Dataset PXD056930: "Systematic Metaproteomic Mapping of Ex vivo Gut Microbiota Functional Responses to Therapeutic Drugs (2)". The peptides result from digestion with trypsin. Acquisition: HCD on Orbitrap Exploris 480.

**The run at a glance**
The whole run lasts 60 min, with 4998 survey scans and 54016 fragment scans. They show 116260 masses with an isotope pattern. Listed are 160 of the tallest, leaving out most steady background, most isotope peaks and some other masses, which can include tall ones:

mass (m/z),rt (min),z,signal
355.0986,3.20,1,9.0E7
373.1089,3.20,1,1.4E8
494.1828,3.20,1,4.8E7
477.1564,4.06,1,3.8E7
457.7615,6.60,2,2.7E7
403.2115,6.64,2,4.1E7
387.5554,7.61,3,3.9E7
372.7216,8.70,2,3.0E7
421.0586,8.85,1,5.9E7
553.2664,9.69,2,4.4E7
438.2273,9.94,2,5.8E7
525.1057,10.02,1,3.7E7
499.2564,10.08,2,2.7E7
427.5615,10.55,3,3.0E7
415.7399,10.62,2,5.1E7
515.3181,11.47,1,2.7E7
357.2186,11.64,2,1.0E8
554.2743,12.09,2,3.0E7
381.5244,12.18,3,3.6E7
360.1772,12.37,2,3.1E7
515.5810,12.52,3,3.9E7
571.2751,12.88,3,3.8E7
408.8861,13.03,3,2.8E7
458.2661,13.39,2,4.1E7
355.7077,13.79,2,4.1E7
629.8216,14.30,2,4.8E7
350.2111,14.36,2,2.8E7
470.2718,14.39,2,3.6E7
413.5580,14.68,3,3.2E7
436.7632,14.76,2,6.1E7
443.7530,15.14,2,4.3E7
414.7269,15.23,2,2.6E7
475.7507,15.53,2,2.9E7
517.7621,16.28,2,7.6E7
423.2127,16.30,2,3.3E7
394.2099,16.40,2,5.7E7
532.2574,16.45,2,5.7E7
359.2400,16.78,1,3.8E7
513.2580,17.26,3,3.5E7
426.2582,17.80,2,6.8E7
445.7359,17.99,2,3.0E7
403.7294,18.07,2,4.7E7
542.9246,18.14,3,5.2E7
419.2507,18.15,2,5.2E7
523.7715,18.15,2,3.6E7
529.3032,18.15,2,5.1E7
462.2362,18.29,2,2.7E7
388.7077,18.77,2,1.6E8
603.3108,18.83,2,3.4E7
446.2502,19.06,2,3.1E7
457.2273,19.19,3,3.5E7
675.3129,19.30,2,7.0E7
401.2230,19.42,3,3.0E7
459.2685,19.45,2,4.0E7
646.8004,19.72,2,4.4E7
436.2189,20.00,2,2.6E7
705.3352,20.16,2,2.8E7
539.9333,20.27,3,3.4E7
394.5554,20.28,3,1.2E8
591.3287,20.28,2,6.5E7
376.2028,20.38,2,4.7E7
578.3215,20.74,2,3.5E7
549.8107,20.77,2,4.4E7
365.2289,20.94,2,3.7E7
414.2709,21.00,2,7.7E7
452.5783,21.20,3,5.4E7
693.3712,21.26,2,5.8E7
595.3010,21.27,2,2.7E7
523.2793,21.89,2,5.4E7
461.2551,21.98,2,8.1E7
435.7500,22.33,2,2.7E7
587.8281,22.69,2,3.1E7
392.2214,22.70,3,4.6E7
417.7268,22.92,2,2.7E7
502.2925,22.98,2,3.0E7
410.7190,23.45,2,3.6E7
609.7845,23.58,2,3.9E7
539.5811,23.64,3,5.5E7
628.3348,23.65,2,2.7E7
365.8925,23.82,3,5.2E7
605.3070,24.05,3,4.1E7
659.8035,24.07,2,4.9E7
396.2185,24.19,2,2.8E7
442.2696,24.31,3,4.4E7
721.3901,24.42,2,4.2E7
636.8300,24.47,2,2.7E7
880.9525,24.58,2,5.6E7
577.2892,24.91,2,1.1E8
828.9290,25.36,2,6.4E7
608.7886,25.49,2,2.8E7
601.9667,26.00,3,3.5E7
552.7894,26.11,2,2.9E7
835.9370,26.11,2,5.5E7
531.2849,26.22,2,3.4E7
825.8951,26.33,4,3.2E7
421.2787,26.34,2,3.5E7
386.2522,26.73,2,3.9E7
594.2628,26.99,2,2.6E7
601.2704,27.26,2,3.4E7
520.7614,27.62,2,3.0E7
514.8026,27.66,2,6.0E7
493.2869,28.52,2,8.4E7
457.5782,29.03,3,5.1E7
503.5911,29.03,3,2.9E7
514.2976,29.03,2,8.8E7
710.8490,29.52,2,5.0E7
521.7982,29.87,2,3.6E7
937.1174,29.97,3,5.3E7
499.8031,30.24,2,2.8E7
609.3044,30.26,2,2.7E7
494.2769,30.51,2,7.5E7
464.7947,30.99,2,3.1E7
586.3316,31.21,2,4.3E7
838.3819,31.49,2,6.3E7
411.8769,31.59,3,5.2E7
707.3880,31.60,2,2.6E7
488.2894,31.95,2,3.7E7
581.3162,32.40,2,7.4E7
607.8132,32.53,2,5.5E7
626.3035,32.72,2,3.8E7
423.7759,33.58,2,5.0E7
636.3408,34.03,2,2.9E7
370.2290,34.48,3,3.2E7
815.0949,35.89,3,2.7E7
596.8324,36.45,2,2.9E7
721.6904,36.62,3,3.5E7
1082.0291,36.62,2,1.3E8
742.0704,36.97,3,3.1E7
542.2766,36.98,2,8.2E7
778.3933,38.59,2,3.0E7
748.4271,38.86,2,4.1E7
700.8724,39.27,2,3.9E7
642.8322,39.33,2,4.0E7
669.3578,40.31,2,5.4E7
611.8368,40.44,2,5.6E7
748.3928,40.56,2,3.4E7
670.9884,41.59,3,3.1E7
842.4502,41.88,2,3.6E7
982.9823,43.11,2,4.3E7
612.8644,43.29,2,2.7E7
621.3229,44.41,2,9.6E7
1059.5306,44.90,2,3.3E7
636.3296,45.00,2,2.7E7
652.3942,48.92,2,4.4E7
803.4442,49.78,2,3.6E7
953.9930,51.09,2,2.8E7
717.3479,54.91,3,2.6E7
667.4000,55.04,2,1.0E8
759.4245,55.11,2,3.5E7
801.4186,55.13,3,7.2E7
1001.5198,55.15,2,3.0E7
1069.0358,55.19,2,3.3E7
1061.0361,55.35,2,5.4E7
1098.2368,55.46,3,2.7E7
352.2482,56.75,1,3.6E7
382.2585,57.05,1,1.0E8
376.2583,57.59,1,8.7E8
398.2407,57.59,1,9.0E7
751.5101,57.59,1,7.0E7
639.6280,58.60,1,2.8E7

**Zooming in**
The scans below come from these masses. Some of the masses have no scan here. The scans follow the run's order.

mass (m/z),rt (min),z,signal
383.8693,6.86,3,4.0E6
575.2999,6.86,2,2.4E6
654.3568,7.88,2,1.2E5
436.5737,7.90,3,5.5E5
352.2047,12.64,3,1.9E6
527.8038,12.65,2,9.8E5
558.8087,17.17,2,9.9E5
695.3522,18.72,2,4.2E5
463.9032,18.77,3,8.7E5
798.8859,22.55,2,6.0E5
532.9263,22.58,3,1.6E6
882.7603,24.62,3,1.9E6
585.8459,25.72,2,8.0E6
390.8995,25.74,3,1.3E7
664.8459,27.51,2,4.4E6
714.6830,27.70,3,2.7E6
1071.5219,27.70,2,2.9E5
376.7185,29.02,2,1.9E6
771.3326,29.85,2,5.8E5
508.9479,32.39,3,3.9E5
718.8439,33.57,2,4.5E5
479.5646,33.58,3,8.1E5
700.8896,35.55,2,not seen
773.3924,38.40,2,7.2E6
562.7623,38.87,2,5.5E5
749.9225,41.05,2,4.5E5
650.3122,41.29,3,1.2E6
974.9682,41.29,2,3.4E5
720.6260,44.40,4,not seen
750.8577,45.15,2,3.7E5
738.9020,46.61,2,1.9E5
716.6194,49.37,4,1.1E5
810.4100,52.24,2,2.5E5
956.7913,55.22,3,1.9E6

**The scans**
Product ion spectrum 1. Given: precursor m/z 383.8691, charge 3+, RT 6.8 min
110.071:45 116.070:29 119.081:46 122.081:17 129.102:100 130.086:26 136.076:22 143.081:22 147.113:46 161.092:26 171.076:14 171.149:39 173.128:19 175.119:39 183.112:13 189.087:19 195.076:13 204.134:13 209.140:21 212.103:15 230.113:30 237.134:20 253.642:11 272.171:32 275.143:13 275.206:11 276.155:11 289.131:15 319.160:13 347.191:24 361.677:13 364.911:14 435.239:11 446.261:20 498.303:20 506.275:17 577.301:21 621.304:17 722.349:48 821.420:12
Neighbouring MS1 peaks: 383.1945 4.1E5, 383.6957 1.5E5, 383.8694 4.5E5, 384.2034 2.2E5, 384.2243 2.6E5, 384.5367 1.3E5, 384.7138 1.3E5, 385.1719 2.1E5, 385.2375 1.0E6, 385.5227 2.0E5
Fragment matches:
y1-H2O	129.102
y1-NH3	130.086
y1	147.113
b2-H2O	212.103
b2	230.113
y4 2+	253.642
y2	275.206
y6 2+	361.677
y3	435.239
y4	506.275
y5	621.304
y6	722.349
y7	821.420
Likeliest peptide: TQVVTDAC(cam)KK
Confidence: 99%

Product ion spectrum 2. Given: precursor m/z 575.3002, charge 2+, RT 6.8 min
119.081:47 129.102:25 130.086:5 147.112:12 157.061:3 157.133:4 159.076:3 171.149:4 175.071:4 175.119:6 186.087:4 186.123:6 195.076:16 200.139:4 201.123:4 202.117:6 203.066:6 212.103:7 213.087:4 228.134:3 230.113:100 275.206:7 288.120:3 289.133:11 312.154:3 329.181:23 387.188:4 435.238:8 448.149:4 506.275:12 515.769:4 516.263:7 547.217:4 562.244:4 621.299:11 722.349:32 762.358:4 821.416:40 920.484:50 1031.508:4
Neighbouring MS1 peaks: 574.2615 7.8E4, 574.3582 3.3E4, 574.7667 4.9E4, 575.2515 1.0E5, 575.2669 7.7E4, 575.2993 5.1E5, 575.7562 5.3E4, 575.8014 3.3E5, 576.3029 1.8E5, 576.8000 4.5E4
Same neutral mass as scan 1, at another charge and at about the same time. Shared peaks include scan 1's b2, y1, y2, y3, y4, y5, y6 and y7.
Fragment matches:
y1-H2O	129.102
y1-NH3	130.086
y1	147.112
int QV-CO	200.139
int VT	201.123
a2	202.117
b2-H2O	212.103
b2-NH3	213.087
int QV	228.134
b2	230.113
y2	275.206
int TDA	288.120
int C(cam)K	289.133
b3-NH3	312.154
b3	329.181
int VTDA	387.188
y3	435.238
int TDAC(cam)	448.149
y4	506.275
y9-H2O 2+	515.769
y9-NH3 2+	516.263
y5	621.299
y6	722.349
y7	821.416
y8	920.484
y9-NH3	1031.508
Likeliest peptide: TQVVTDAC(cam)KK
Confidence: 99%

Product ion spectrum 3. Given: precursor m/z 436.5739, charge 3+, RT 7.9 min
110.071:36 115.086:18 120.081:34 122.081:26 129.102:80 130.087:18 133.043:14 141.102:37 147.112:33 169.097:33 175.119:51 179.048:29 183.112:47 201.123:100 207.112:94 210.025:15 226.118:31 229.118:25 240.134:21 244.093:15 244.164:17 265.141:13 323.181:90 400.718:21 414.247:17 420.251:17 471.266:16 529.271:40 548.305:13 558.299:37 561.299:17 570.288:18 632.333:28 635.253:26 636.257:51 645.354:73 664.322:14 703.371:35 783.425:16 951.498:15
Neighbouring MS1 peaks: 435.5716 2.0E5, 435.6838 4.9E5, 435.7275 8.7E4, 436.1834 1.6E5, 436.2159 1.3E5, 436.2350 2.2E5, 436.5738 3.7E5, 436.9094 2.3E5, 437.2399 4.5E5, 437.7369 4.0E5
Fragment matches:
y1	175.119
a2	201.123
int GPA	226.118
b2	229.118
int PAA	240.134
y4	414.247
y5	471.266
y6	558.299
y10	951.498
Likeliest peptide: VEKPAPQSGPAAR
Confidence: 99%

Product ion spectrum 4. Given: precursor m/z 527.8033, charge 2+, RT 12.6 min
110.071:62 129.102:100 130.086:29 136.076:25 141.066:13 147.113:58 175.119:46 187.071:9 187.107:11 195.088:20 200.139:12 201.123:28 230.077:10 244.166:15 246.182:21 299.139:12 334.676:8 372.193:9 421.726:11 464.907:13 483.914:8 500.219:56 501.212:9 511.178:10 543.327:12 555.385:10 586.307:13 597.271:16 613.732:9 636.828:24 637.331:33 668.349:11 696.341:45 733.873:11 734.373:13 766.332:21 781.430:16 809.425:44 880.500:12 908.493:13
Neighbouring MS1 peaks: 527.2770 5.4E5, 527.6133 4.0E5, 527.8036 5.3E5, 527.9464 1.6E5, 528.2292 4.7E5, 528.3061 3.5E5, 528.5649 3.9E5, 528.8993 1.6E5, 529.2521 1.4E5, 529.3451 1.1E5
Fragment matches:
y1-H2O	129.102
y1-NH3	130.086
y1	147.113
y2	246.182
b5 2+	299.139
b4	500.219
y5	555.385
b5	597.271
a6	668.349
b6	696.341
a7	781.430
b7	809.425
a8	880.500
b8	908.493
Likeliest peptide: NRNDPVLVK
Confidence: 98%

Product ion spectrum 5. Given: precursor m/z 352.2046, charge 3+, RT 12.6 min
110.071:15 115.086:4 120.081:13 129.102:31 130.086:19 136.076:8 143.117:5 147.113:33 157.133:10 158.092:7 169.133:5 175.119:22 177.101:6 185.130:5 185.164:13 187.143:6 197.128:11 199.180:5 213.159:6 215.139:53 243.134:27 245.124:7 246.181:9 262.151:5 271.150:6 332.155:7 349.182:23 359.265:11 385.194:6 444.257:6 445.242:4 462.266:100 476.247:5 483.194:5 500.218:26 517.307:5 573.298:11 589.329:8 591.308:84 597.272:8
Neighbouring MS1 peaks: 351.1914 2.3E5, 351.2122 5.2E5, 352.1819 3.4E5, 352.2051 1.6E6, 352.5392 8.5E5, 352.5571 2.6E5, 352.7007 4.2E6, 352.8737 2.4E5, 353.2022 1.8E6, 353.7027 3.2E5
Same neutral mass as scan 4, in a different charge state and at about the same time. Recurring here: that scan's b4, b5, y1 and y2.
Fragment matches:
y1-H2O	129.102
y1-NH3	130.086
y1	147.113
y2	246.181
b2	271.150
y3	359.265
b3	385.194
y8-NH3 2+	462.266
b4-NH3	483.194
b4	500.218
b5	597.272
Likeliest peptide: NRNDPVLVK
Confidence: 99%

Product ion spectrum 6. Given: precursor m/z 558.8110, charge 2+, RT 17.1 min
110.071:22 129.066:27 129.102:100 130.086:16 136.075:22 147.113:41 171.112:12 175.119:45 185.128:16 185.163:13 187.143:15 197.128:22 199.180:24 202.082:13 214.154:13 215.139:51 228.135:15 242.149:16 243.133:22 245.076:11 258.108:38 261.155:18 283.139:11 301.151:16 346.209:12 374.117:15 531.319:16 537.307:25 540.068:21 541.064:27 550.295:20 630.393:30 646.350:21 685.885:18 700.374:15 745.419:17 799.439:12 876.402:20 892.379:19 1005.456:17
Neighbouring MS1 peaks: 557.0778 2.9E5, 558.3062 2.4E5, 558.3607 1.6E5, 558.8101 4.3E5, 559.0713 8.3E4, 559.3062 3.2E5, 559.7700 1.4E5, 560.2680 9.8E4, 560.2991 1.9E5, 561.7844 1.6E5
Fragment matches:
b2	129.066
y1-H2O	129.102
y1-NH3	130.086
y1	147.113
b3	258.108
y3	346.209
y6	646.350
y7	745.419
Likeliest peptide: AGELVNSVAQK via the M+1 peak
Confidence: 99%

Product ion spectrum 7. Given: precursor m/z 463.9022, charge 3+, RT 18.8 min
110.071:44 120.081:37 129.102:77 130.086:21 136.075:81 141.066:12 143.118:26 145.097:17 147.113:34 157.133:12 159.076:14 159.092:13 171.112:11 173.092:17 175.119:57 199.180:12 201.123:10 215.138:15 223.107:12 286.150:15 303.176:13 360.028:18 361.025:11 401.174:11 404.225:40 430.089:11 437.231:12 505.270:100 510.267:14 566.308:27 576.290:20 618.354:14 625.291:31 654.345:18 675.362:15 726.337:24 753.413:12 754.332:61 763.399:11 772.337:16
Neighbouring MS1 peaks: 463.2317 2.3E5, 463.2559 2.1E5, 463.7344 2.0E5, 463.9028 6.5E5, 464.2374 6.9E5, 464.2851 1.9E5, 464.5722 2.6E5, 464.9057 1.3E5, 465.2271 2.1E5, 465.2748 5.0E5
Fragment matches:
y1	175.119
y2-NH3	286.150
y2	303.176
int RDE	401.174
y3	404.225
y4	505.270
b4-H2O	510.267
y9 2+	566.308
y5	618.354
b5-H2O	625.291
b6-H2O	754.332
b6	772.337
Likeliest peptide: EEIRDEITTQR
Confidence: 99%

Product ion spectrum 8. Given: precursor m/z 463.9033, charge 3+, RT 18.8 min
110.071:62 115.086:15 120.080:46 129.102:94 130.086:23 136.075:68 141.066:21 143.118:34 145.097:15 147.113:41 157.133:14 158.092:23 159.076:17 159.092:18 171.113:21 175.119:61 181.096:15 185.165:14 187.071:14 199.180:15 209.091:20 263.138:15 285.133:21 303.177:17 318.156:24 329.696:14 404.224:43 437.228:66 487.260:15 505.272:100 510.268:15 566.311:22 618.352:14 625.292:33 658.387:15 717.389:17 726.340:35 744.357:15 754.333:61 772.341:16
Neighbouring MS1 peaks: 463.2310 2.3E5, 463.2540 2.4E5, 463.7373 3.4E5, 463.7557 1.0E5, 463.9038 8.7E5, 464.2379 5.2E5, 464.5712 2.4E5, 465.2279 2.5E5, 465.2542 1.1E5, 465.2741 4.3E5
The same precursor as scan 7 and at about the same time. Shared peaks include scan 7's b6, y1, y2, y3, y4, y5 and y9 2+.
Fragment matches:
y1-NH3	158.092
y1	175.119
y2	303.177
y3	404.224
y4-H2O	487.260
y4	505.272
b4-H2O	510.268
y9 2+	566.311
y5	618.352
b5-H2O	625.292
b6-H2O	754.333
b6	772.341
Likeliest peptide: EEIRDEITTQR
Confidence: 99%

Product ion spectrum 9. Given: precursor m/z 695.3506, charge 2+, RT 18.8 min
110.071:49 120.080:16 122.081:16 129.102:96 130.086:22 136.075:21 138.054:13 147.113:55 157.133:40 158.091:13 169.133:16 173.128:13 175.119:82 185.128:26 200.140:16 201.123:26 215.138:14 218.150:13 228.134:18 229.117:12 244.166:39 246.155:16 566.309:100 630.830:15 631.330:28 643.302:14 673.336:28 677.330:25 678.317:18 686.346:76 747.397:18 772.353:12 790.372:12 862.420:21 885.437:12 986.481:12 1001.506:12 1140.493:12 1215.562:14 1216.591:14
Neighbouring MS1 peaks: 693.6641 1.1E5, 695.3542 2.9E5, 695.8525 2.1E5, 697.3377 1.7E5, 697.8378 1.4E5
Same neutral mass as scan 8, at another charge and at about the same time. The peaks in common include that scan's b6, y1 and y9 2+.
Fragment matches:
y1-NH3	158.091
y1	175.119
y9 2+	566.309
y10 2+	630.830
b5	643.302
precursor-H2O 2+	686.346
y6	747.397
b6	772.353
y7	862.420
b7	885.437
b8	986.481
y8-NH3	1001.506
Likeliest peptide: EEIRDEITTQR
Confidence: 99%

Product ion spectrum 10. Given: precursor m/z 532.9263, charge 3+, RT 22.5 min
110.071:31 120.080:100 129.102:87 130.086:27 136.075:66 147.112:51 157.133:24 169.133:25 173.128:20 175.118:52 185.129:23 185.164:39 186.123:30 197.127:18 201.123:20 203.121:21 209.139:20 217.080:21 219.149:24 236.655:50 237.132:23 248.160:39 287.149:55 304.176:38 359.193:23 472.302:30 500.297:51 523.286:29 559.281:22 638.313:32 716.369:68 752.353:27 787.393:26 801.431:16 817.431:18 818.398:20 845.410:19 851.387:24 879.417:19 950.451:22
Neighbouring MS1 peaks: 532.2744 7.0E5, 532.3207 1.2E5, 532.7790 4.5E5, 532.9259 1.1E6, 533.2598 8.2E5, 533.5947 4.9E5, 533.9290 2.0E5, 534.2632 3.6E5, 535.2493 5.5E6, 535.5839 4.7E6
Fragment matches:
Imm-F	120.080
y1-H2O	129.102
y1-NH3	130.086
y1	147.112
int PV-CO	169.133
int VT-CO	173.128
int PV	197.127
int VT	201.123
int TD	217.080
y2	248.160
b2-NH3	287.149
b2	304.176
y3-NH3	359.193
a4	472.302
b4	500.297
y4	523.286
y5	638.313
b6	716.369
y6	752.353
b7	845.410
Likeliest peptide: FRPVTDENDFQTK
Confidence: 99%

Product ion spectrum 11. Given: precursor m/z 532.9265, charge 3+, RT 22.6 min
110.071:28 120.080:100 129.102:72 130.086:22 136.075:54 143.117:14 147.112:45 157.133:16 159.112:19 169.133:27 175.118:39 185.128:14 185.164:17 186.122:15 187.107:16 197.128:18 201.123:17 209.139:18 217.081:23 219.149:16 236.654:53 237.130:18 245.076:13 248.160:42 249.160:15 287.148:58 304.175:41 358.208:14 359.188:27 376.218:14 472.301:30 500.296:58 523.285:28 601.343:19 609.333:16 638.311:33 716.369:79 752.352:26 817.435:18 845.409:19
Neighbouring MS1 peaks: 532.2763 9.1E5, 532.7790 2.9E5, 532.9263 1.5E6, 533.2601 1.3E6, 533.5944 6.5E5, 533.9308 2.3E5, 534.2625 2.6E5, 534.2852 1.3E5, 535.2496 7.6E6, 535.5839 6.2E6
Same precursor as scan 10 and at about the same time. Recurring here: scan 10's b4, b6, b7, y1, y2, y4, y5 and y6.
Fragment matches:
Imm-F	120.080
y1-H2O	129.102
y1-NH3	130.086
y1	147.112
int PV-CO	169.133
int PV	197.128
int VT	201.123
int TD	217.081
int DE	245.076
y2	248.160
b2-NH3	287.148
b2	304.175
y3-H2O	358.208
y3-NH3	359.188
y3	376.218
a4	472.301
b4	500.296
y4	523.285
b5	601.343
y5	638.311
b6	716.369
y6	752.352
b7	845.409
Likeliest peptide: FRPVTDENDFQTK
Confidence: 99%

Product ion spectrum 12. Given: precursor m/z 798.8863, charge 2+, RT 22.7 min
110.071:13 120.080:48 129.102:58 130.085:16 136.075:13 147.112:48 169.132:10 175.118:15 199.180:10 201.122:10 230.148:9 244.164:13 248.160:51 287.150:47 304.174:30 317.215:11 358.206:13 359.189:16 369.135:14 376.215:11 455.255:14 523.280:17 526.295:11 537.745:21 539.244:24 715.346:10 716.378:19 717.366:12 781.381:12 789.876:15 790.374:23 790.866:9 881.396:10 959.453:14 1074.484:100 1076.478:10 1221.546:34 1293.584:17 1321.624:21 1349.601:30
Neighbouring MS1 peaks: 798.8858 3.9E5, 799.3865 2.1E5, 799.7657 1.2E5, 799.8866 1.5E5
The same neutral mass as scan 11, in a different charge state and at about the same time. Shared peaks include that scan's b2, b6, y1, y2, y3 and y4.
Fragment matches:
Imm-F	120.080
y1-H2O	129.102
y1-NH3	130.085
y1	147.112
int VT	201.122
y2-H2O	230.148
y2	248.160
b2-NH3	287.150
b2	304.174
y3-H2O	358.206
y3-NH3	359.189
y3	376.215
y4	523.280
b9 2+	537.745
b6	716.378
precursor-H2O 2+	789.876
precursor-NH3 2+	790.374
y7	881.396
b8	959.453
b9	1074.484
b10	1221.546
y11	1293.584
b11	1349.601
Likeliest peptide: FRPVTDENDFQTK
Confidence: 99%

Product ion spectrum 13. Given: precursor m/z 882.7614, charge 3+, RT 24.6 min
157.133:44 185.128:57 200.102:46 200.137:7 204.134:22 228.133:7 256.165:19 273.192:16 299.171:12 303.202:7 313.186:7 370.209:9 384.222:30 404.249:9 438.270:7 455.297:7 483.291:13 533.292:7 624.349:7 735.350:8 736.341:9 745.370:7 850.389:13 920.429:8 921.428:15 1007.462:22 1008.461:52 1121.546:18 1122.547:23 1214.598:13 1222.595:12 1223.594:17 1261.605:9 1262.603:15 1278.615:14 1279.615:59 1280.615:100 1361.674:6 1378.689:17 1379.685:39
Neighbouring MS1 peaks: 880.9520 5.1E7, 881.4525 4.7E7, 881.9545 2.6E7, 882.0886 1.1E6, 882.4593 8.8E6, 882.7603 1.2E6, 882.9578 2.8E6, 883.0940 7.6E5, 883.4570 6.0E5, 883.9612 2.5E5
Fragment matches: none
Likeliest peptide: none found

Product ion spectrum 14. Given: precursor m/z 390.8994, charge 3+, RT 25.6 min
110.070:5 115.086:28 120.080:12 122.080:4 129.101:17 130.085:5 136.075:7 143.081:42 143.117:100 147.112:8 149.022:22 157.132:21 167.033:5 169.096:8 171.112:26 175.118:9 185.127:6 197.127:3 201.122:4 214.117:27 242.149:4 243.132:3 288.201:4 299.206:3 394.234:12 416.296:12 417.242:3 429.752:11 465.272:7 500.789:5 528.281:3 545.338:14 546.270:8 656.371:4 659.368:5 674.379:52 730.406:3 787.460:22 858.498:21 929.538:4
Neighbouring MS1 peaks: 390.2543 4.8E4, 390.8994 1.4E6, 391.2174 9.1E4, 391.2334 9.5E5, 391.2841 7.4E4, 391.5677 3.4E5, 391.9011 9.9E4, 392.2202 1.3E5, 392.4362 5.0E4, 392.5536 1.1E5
Fragment matches:
int AA-CO	115.086
y1-H2O	129.101
y1-NH3	130.085
int AA	143.081
a2	143.117
y1	147.112
int AI-CO	157.132
b2	171.112
int AI	185.127
int AAA	214.117
b3	242.149
int IE	243.132
y6 2+	394.234
y3	416.296
y7 2+	429.752
y8 2+	465.272
y9 2+	500.789
y4	545.338
y5-H2O	656.371
y5	674.379
y6	787.460
y7	858.498
y8	929.538
Likeliest peptide: AVAAAIEELRK
Confidence: 99%

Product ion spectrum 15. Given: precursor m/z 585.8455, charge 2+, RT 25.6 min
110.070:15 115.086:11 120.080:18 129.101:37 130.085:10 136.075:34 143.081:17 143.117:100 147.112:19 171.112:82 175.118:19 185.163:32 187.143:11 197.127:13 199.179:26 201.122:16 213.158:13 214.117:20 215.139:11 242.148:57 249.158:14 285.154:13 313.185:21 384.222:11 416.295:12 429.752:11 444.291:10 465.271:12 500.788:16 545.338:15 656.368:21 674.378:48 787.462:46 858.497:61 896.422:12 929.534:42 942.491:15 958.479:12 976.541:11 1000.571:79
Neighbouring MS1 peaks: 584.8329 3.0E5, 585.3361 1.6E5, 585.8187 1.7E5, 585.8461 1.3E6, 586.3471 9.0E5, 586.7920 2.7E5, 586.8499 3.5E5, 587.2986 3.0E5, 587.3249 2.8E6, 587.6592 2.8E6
The same neutral mass as scan 14, at another charge and at about the same time. Recurring here: scan 14's y4, y5, y6, y7, y7 2+, y8, y8 2+ and y9 2+.
Fragment matches:
int AA-CO	115.086
y1-H2O	129.101
y1-NH3	130.085
int AA	143.081
a2	143.117
y1	147.112
b2	171.112
int AAA	214.117
b3	242.148
b4	313.185
b5	384.222
y3	416.295
y7 2+	429.752
y8 2+	465.271
y9 2+	500.788
y4	545.338
y5-H2O	656.368
y5	674.378
y6	787.462
y7	858.497
y8	929.534
y9	1000.571
Likeliest peptide: AVAAAIEELRK
Confidence: 99%

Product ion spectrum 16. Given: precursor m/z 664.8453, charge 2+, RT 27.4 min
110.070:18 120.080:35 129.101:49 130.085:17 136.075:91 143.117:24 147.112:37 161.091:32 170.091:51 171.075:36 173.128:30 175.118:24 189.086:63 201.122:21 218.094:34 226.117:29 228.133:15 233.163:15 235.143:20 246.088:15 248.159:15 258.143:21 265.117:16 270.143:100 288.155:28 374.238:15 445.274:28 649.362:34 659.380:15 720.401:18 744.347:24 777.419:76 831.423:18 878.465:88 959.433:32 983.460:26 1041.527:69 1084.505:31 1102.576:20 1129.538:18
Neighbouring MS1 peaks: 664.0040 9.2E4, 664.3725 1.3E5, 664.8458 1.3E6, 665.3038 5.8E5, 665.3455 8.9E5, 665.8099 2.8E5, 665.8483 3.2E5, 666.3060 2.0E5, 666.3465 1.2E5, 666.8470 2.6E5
Fragment matches:
Imm-F	120.080
y1-H2O	129.101
y1-NH3	130.085
Imm-Y	136.075
y1	147.112
a2	161.091
b2-H2O	171.075
b2	189.086
int QV	228.133
int YT	265.117
b3-H2O	270.143
b3	288.155
y3	374.238
y4	445.274
y6	649.362
y7	720.401
y8	777.419
y9	878.465
y10	1041.527
Likeliest peptide: TSVYTGAGFAQVK
Confidence: 99%

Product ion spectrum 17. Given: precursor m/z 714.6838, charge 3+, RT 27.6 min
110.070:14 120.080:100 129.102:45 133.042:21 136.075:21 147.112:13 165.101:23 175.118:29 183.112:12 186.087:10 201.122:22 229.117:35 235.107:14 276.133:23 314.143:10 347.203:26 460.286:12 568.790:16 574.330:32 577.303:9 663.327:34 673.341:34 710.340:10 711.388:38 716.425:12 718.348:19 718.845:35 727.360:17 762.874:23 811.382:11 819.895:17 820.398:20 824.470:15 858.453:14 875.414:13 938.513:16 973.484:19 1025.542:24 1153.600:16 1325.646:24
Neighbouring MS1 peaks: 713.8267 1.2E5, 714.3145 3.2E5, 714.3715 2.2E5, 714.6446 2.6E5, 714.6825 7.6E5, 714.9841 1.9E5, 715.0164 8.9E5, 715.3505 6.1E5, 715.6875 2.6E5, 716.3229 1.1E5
Fragment matches:
Imm-H	110.070
Imm-F	120.080
y3-H2O 2+	165.101
y1	175.118
int NA	186.087
a2	201.122
b2	229.117
int FQ	276.133
int QNA	314.143
y3	347.203
y4	460.286
y10-NH3 2+	568.790
y5	574.330
y10 2+	577.303
y12 2+	663.327
y6	711.388
y13-H2O 2+	718.348
y13-NH3 2+	718.845
y13 2+	727.360
y14 2+	762.874
y15-NH3 2+	811.382
y15 2+	819.895
y15 2+ M+1	820.398
y7	824.470
y16-NH3 2+	875.414
y8	938.513
y9	1025.542
y10	1153.600
y12	1325.646
Likeliest peptide: IDFQNAQGDQSNLHNIATR
Confidence: 99%

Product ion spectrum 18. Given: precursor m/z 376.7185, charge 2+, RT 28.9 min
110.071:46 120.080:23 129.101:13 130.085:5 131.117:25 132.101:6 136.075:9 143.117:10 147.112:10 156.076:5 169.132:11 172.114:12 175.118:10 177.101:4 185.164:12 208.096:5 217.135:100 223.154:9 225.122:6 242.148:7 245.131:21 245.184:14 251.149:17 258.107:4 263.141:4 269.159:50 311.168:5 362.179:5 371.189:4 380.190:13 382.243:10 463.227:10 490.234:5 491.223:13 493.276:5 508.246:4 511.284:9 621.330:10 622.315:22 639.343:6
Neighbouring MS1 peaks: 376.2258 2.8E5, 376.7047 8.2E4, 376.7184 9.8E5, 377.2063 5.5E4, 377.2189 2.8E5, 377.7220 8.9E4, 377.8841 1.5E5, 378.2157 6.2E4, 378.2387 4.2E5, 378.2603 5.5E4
Fragment matches: none
Likeliest peptide: no reliable match

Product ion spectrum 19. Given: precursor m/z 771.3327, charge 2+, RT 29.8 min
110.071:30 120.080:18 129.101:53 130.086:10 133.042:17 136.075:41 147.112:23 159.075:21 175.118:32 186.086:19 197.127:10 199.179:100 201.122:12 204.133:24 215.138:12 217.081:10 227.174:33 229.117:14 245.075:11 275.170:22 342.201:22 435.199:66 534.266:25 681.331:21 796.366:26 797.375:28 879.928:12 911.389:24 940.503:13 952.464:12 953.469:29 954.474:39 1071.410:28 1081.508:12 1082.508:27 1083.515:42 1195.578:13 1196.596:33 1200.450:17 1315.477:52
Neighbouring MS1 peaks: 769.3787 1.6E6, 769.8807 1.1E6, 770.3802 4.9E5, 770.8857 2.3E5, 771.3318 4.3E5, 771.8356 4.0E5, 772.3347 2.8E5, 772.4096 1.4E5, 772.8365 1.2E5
Fragment matches:
Imm-F	120.080
y1-H2O	129.101
y1-NH3	130.086
Imm-C(cam)	133.042
y1	147.112
a2	199.179
int LD-CO	201.122
y2	204.133
int DE-CO	217.081
b2	227.174
int LD	229.117
int DE	245.075
y3	275.170
b3	342.201
y4	435.199
y5	534.266
y6	681.331
y7	796.366
y8	911.389
y9	1071.410
y10	1200.450
y11	1315.477
Likeliest peptide: ILDEC(cam)DDFVC(cam)AGK
Confidence: 99%

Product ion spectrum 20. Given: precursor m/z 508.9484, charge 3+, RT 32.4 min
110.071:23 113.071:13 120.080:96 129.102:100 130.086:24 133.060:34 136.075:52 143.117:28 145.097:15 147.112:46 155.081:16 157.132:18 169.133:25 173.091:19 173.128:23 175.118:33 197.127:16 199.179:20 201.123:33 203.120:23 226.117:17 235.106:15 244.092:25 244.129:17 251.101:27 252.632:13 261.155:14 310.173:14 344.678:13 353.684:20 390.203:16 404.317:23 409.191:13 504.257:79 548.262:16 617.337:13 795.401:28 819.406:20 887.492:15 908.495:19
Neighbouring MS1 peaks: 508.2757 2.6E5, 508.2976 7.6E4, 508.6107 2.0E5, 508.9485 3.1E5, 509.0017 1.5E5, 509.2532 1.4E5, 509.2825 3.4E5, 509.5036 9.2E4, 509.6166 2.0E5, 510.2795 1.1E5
Fragment matches:
Imm-H	110.071
y1	175.118
y4 2+	252.632
b6-H2O 2+	353.684
b3	409.191
y4	504.257
y5	617.337
b7	795.401
b8	908.495
Likeliest peptide: RHDLTTALLPMTR
Confidence: 90%

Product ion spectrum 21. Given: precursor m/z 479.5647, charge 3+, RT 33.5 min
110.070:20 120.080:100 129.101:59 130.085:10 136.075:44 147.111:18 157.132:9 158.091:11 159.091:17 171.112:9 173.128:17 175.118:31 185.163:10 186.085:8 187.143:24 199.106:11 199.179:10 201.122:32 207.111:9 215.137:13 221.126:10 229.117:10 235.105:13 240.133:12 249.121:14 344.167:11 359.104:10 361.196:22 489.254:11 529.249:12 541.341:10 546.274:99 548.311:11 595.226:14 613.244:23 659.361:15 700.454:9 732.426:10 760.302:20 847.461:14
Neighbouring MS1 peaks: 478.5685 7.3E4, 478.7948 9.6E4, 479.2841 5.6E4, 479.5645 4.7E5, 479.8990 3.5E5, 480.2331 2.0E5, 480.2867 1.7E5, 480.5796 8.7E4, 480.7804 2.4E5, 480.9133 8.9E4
Fragment matches:
Imm-F	120.080
y1-NH3	158.091
Imm-W	159.091
int LG	171.112
y1	175.118
int GQ	186.085
y2-NH3	344.167
y2	361.196
y3	489.254
y4-NH3	529.249
y4	546.274
b5-H2O	613.244
y5	659.361
Likeliest peptide: EDEKEFLGQWR
Confidence: 99%

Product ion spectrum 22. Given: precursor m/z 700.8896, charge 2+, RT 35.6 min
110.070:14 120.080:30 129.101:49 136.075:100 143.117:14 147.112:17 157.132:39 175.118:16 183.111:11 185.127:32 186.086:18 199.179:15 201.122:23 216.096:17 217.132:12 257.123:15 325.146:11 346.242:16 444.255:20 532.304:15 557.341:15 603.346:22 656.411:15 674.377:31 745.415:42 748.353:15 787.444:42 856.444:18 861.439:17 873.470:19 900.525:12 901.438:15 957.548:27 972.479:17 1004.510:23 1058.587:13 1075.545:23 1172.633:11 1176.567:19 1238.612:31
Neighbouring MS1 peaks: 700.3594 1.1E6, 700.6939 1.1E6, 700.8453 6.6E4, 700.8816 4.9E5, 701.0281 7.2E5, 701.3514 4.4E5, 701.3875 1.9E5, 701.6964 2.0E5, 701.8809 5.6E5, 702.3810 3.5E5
Fragment matches:
y1	175.118
a2	201.122
b3-H2O	325.146
y4	444.255
y5	557.341
y6	656.411
y7	787.444
y8	900.525
y9	957.548
y10	1058.587
y11	1172.633
Likeliest peptide: EVNTGIMVLPTAR
Confidence: 90%
Probably co-isolated: IAGQQSYIYAMQAAAADKAK, charge 3, m/z 700.36; its peaks: y1 147.112, b2 185.127, y3 346.242, y5 532.304, y6 603.346, y7 674.377, y8 745.415, b7 748.353, b8 861.439, y9 873.470, y10 1004.510, y11 1075.545, y12 1238.612

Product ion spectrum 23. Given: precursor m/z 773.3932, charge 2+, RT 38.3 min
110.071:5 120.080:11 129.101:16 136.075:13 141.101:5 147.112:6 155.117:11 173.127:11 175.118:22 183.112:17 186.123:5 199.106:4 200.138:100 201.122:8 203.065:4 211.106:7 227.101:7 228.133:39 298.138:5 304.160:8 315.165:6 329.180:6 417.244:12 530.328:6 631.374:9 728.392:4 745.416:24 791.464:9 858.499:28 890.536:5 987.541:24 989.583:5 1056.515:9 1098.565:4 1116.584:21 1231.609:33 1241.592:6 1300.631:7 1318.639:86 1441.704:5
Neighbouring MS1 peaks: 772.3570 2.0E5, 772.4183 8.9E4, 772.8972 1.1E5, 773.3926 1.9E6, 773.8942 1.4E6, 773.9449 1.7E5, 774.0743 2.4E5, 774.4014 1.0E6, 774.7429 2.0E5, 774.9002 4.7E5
Fragment matches:
int LS-CO	173.127
y1	175.118
int LS-H2O	183.112
a2	200.138
int LS	201.122
int SD	203.065
b2-NH3	211.106
b2	228.133
b3-NH3	298.138
y2	304.160
b3	315.165
int LNT	329.180
y3	417.244
y4	530.328
y5	631.374
y6-NH3	728.392
y6	745.416
y7	858.499
y8	987.541
y9-H2O	1098.565
y9	1116.584
y10	1231.609
y11-H2O	1300.631
y11	1318.639
Likeliest peptide: NLSDEELNTIIER
Confidence: 99%

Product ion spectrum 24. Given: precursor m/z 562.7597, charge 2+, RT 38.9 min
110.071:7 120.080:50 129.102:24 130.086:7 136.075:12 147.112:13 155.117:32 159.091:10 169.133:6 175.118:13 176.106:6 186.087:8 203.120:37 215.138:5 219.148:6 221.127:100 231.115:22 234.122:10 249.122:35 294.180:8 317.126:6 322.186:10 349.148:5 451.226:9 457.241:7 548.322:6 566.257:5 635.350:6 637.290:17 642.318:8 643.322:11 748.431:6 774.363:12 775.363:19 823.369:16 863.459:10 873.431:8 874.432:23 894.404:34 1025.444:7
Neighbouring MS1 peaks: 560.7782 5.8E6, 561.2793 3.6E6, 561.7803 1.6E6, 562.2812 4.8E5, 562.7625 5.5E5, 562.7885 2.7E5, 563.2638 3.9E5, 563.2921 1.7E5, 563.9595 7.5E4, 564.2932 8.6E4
Fragment matches:
Imm-F	120.080
Imm-W	159.091
y1	175.118
a2	203.120
b2	231.115
y2	322.186
y3	451.226
y4	566.257
y5	637.290
y6	823.369
y7	894.404
y8	1025.444
Likeliest peptide: VMAWADEFR
Confidence: 90%

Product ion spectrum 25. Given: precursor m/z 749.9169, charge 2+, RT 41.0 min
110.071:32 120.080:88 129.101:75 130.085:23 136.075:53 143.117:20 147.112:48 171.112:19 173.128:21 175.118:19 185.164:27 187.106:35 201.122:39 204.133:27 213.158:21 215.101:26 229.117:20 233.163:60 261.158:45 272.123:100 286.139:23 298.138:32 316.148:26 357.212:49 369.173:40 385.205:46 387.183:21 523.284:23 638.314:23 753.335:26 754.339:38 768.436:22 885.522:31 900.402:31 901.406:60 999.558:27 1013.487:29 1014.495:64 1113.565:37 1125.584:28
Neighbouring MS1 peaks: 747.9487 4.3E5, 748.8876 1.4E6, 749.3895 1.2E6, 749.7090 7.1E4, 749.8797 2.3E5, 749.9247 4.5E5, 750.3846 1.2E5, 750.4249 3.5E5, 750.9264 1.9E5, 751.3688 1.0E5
Fragment matches:
Imm-H	110.071
Imm-F	120.080
y1-H2O	129.101
y1-NH3	130.085
y1	147.112
y2-NH3	187.106
y2	204.133
a2	233.163
b2	261.158
int TVVG	357.212
y8	768.436
y11	1125.584
Likeliest peptide: LFIDELHTVVGAGK
Confidence: 85%
Next best: other (confidence 15%)

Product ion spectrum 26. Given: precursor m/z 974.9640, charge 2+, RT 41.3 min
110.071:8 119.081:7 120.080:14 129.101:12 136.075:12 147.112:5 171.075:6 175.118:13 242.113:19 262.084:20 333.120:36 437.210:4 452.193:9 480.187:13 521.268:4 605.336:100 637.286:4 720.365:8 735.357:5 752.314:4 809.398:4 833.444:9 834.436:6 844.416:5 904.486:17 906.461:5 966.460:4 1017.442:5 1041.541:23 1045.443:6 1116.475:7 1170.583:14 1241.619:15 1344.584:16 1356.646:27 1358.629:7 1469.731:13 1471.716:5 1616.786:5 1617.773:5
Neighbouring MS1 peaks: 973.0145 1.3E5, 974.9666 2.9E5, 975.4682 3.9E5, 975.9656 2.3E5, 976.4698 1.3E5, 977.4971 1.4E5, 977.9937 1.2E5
Fragment matches:
Imm-H	110.071
Imm-F	120.080
Imm-Y	136.075
y1	175.118
b2	262.084
b3	333.120
int HALD	437.210
a4	452.193
b4	480.187
y9 2+	521.268
y5	605.336
y6	720.365
y7	833.444
y15 2+	844.416
y8	904.486
a9	1017.442
y9	1041.541
b9	1045.443
b10	1116.475
y10	1170.583
y11	1241.619
b12	1344.584
y12	1356.646
y13	1469.731
y14	1616.786
Likeliest peptide: TC(cam)AFIDAEHALDPVYAR
Confidence: 99%

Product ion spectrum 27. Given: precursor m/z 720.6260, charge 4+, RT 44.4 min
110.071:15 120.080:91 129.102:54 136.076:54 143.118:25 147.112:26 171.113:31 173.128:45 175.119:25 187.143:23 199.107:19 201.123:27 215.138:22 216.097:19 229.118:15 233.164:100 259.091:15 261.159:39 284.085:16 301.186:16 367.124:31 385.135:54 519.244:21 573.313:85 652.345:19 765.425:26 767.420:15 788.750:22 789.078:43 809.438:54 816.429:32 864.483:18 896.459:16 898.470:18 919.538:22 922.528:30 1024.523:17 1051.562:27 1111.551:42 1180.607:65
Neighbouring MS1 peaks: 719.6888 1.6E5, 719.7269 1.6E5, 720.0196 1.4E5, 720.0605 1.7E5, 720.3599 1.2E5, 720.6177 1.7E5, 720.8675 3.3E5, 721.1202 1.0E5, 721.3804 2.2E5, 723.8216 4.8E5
Fragment matches:
Imm-F	120.080
Imm-Y	136.076
y1	175.119
b3-H2O	284.085
b4-H2O	385.135
y5	573.313
y20 3+	788.750
y20 3+ M+1	789.078
y23 3+	898.470
Likeliest peptide: EGDTLPTLNYEKLDISKM(ox)ELPPGFR
Confidence: 60%
Next best: other (confidence 40%)

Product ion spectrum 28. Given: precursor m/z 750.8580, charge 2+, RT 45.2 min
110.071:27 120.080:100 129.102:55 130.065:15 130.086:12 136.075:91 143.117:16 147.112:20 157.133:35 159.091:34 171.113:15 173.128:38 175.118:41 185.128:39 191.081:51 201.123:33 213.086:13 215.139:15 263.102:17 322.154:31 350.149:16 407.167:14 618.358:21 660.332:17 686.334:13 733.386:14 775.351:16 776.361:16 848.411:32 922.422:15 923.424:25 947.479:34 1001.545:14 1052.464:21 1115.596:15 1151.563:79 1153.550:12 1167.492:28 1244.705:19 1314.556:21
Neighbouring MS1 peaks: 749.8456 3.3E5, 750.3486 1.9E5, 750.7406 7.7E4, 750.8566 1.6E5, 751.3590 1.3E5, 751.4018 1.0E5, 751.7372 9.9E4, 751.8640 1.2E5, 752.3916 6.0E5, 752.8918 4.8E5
Fragment matches:
Imm-F	120.080
Imm-Y	136.075
Imm-W	159.091
int SL-CO	173.128
y1	175.118
int SL	201.123
a2	322.154
b2	350.149
b3	407.167
y6	618.358
y12-H2O 2+	660.332
y7	733.386
y8	848.411
y9	947.479
y11	1151.563
Likeliest peptide: YWGFVDDSSLVGR
Confidence: 99%

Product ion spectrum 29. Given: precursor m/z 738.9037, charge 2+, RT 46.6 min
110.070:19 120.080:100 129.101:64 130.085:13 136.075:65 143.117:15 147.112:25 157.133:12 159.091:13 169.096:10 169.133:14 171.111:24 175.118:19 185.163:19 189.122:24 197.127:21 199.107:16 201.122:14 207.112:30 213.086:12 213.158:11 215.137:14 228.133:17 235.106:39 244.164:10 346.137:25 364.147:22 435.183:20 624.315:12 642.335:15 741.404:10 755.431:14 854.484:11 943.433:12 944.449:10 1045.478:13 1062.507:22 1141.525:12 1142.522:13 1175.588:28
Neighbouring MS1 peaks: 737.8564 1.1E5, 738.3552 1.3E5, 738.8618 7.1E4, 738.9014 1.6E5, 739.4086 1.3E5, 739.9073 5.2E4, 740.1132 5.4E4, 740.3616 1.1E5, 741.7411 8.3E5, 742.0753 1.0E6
Fragment matches:
Imm-F	120.080
y2-H2O	171.111
y2	189.122
int AVG	228.133
b3-H2O	346.137
b3	364.147
b4	435.183
b10-NH3	1045.478
b10	1062.507
b11	1175.588
Likeliest peptide: DTFAVGDDKLLIVA
Confidence: 80%
Next best: other (confidence 20%)

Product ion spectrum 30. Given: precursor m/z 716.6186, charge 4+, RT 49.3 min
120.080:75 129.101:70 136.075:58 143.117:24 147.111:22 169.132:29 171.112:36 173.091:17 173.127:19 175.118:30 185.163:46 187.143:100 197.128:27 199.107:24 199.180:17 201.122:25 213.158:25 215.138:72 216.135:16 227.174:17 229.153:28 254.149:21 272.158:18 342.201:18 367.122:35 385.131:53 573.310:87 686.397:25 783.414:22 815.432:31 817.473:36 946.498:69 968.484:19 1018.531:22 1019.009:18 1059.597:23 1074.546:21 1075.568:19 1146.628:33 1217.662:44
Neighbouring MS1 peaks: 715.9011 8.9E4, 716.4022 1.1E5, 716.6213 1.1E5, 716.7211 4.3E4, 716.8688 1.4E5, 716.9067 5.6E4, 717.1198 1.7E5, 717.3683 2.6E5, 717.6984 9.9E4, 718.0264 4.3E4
Fragment matches:
Imm-F	120.080
Imm-Y	136.075
y1	175.118
int LDI	342.201
b4-H2O	385.131
y5	573.310
y6	686.397
y20 3+	783.414
y7	815.432
y17 2+	1019.009
y18 2+	1075.568
Likeliest peptide: EGDTLPTLNYEKLDISKMELPPGFR
Confidence: 90%
Probably co-isolated: TLASLESELVTIR, charge 2, m/z 716.40; its peaks: b2 215.138, y7 817.473, y9 1059.597, y10 1146.628, y11 1217.662

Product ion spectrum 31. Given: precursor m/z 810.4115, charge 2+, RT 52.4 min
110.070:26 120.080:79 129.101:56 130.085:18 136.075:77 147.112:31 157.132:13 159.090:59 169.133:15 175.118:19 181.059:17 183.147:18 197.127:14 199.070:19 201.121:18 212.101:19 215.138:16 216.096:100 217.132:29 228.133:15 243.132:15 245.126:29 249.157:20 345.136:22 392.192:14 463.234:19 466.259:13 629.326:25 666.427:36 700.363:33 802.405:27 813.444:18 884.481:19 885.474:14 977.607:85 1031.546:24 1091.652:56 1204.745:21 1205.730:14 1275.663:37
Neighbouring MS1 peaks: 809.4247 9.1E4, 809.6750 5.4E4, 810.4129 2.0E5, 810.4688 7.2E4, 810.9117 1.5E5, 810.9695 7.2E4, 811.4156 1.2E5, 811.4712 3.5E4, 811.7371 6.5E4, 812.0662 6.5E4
Fragment matches:
Imm-F	120.080
y1-H2O	129.101
y1-NH3	130.085
Imm-Y	136.075
y1	147.112
b2-NH3	199.070
b2	216.096
int PF-CO	217.132
int PF	245.126
b3	345.136
int PFF	392.192
int PFFA	463.234
y4	466.259
y5	629.326
y6	700.363
y7	813.444
y8	884.481
y9	1031.546
y11	1275.663
Likeliest peptide: SQEPFFAIAYGYVK
Confidence: 99%

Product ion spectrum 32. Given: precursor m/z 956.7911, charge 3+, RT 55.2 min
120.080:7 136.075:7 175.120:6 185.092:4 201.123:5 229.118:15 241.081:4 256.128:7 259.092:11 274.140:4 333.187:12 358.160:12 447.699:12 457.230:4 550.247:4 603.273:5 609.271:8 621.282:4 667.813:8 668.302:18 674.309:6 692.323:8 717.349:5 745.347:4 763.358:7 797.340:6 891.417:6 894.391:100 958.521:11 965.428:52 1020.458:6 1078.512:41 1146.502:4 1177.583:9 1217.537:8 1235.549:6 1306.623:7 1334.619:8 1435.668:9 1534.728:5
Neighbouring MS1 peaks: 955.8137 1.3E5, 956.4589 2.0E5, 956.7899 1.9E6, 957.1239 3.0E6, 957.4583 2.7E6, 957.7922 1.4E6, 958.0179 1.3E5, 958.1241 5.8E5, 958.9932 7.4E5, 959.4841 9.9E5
Fragment matches:
Imm-F	120.080
Imm-Y	136.075
y1	175.120
b2-H2O	185.092
int VE-CO	201.123
int VE	229.118
int EE-H2O	241.081
b3-H2O	256.128
int EE	259.092
b3	274.140
y3	333.187
int VEE	358.160
y8 2+	447.699
int VVEE	457.230
b5	550.247
b6-H2O	603.273
b6	621.282
y6	668.302
b7-H2O	674.309
b7	692.323
b8-H2O	745.347
b8	763.358
y7	797.340
b9	891.417
y8	894.391
y9	965.428
b10	1020.458
y10	1078.512
b12-H2O	1146.502
y11	1177.583
b13-H2O	1217.537
b13	1235.549
y12	1306.623
b14	1334.619
y13	1435.668
y14	1534.728
Likeliest peptide: TTAFEAAAQEGSAVVEEVIAPEGYDASR
Confidence: 99%

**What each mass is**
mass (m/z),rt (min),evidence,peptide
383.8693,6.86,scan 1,TQVVTDAC(cam)KK
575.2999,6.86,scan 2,TQVVTDAC(cam)KK
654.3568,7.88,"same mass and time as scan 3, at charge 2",VEKPAPQSGPAAR
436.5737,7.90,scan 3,VEKPAPQSGPAAR
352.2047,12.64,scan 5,NRNDPVLVK
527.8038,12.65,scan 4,NRNDPVLVK
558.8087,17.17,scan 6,AGELVNSVAQK via the M+1 peak
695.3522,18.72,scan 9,EEIRDEITTQR
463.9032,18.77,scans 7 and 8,EEIRDEITTQR
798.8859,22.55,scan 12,FRPVTDENDFQTK
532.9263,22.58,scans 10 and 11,FRPVTDENDFQTK
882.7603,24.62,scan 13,not assigned
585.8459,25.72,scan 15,AVAAAIEELRK
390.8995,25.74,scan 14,AVAAAIEELRK
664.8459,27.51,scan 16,TSVYTGAGFAQVK
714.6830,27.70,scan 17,IDFQNAQGDQSNLHNIATR
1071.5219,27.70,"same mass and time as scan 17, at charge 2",IDFQNAQGDQSNLHNIATR
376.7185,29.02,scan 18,not assigned
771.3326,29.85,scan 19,ILDEC(cam)DDFVC(cam)AGK
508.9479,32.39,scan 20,RHDLTTALLPMTR
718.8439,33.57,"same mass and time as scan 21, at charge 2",EDEKEFLGQWR
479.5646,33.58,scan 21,EDEKEFLGQWR
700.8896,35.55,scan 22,EVNTGIMVLPTAR
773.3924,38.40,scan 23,NLSDEELNTIIER
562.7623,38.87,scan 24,VMAWADEFR
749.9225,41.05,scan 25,LFIDELHTVVGAGK
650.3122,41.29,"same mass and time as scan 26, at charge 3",TC(cam)AFIDAEHALDPVYAR
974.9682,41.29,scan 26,TC(cam)AFIDAEHALDPVYAR
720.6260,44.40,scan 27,EGDTLPTLNYEKLDISKM(ox)ELPPGFR (uncertain)
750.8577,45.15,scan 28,YWGFVDDSSLVGR
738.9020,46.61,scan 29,DTFAVGDDKLLIVA (uncertain)
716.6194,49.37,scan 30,EGDTLPTLNYEKLDISKMELPPGFR
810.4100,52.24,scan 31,SQEPFFAIAYGYVK
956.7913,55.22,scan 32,TTAFEAAAQEGSAVVEEVIAPEGYDASR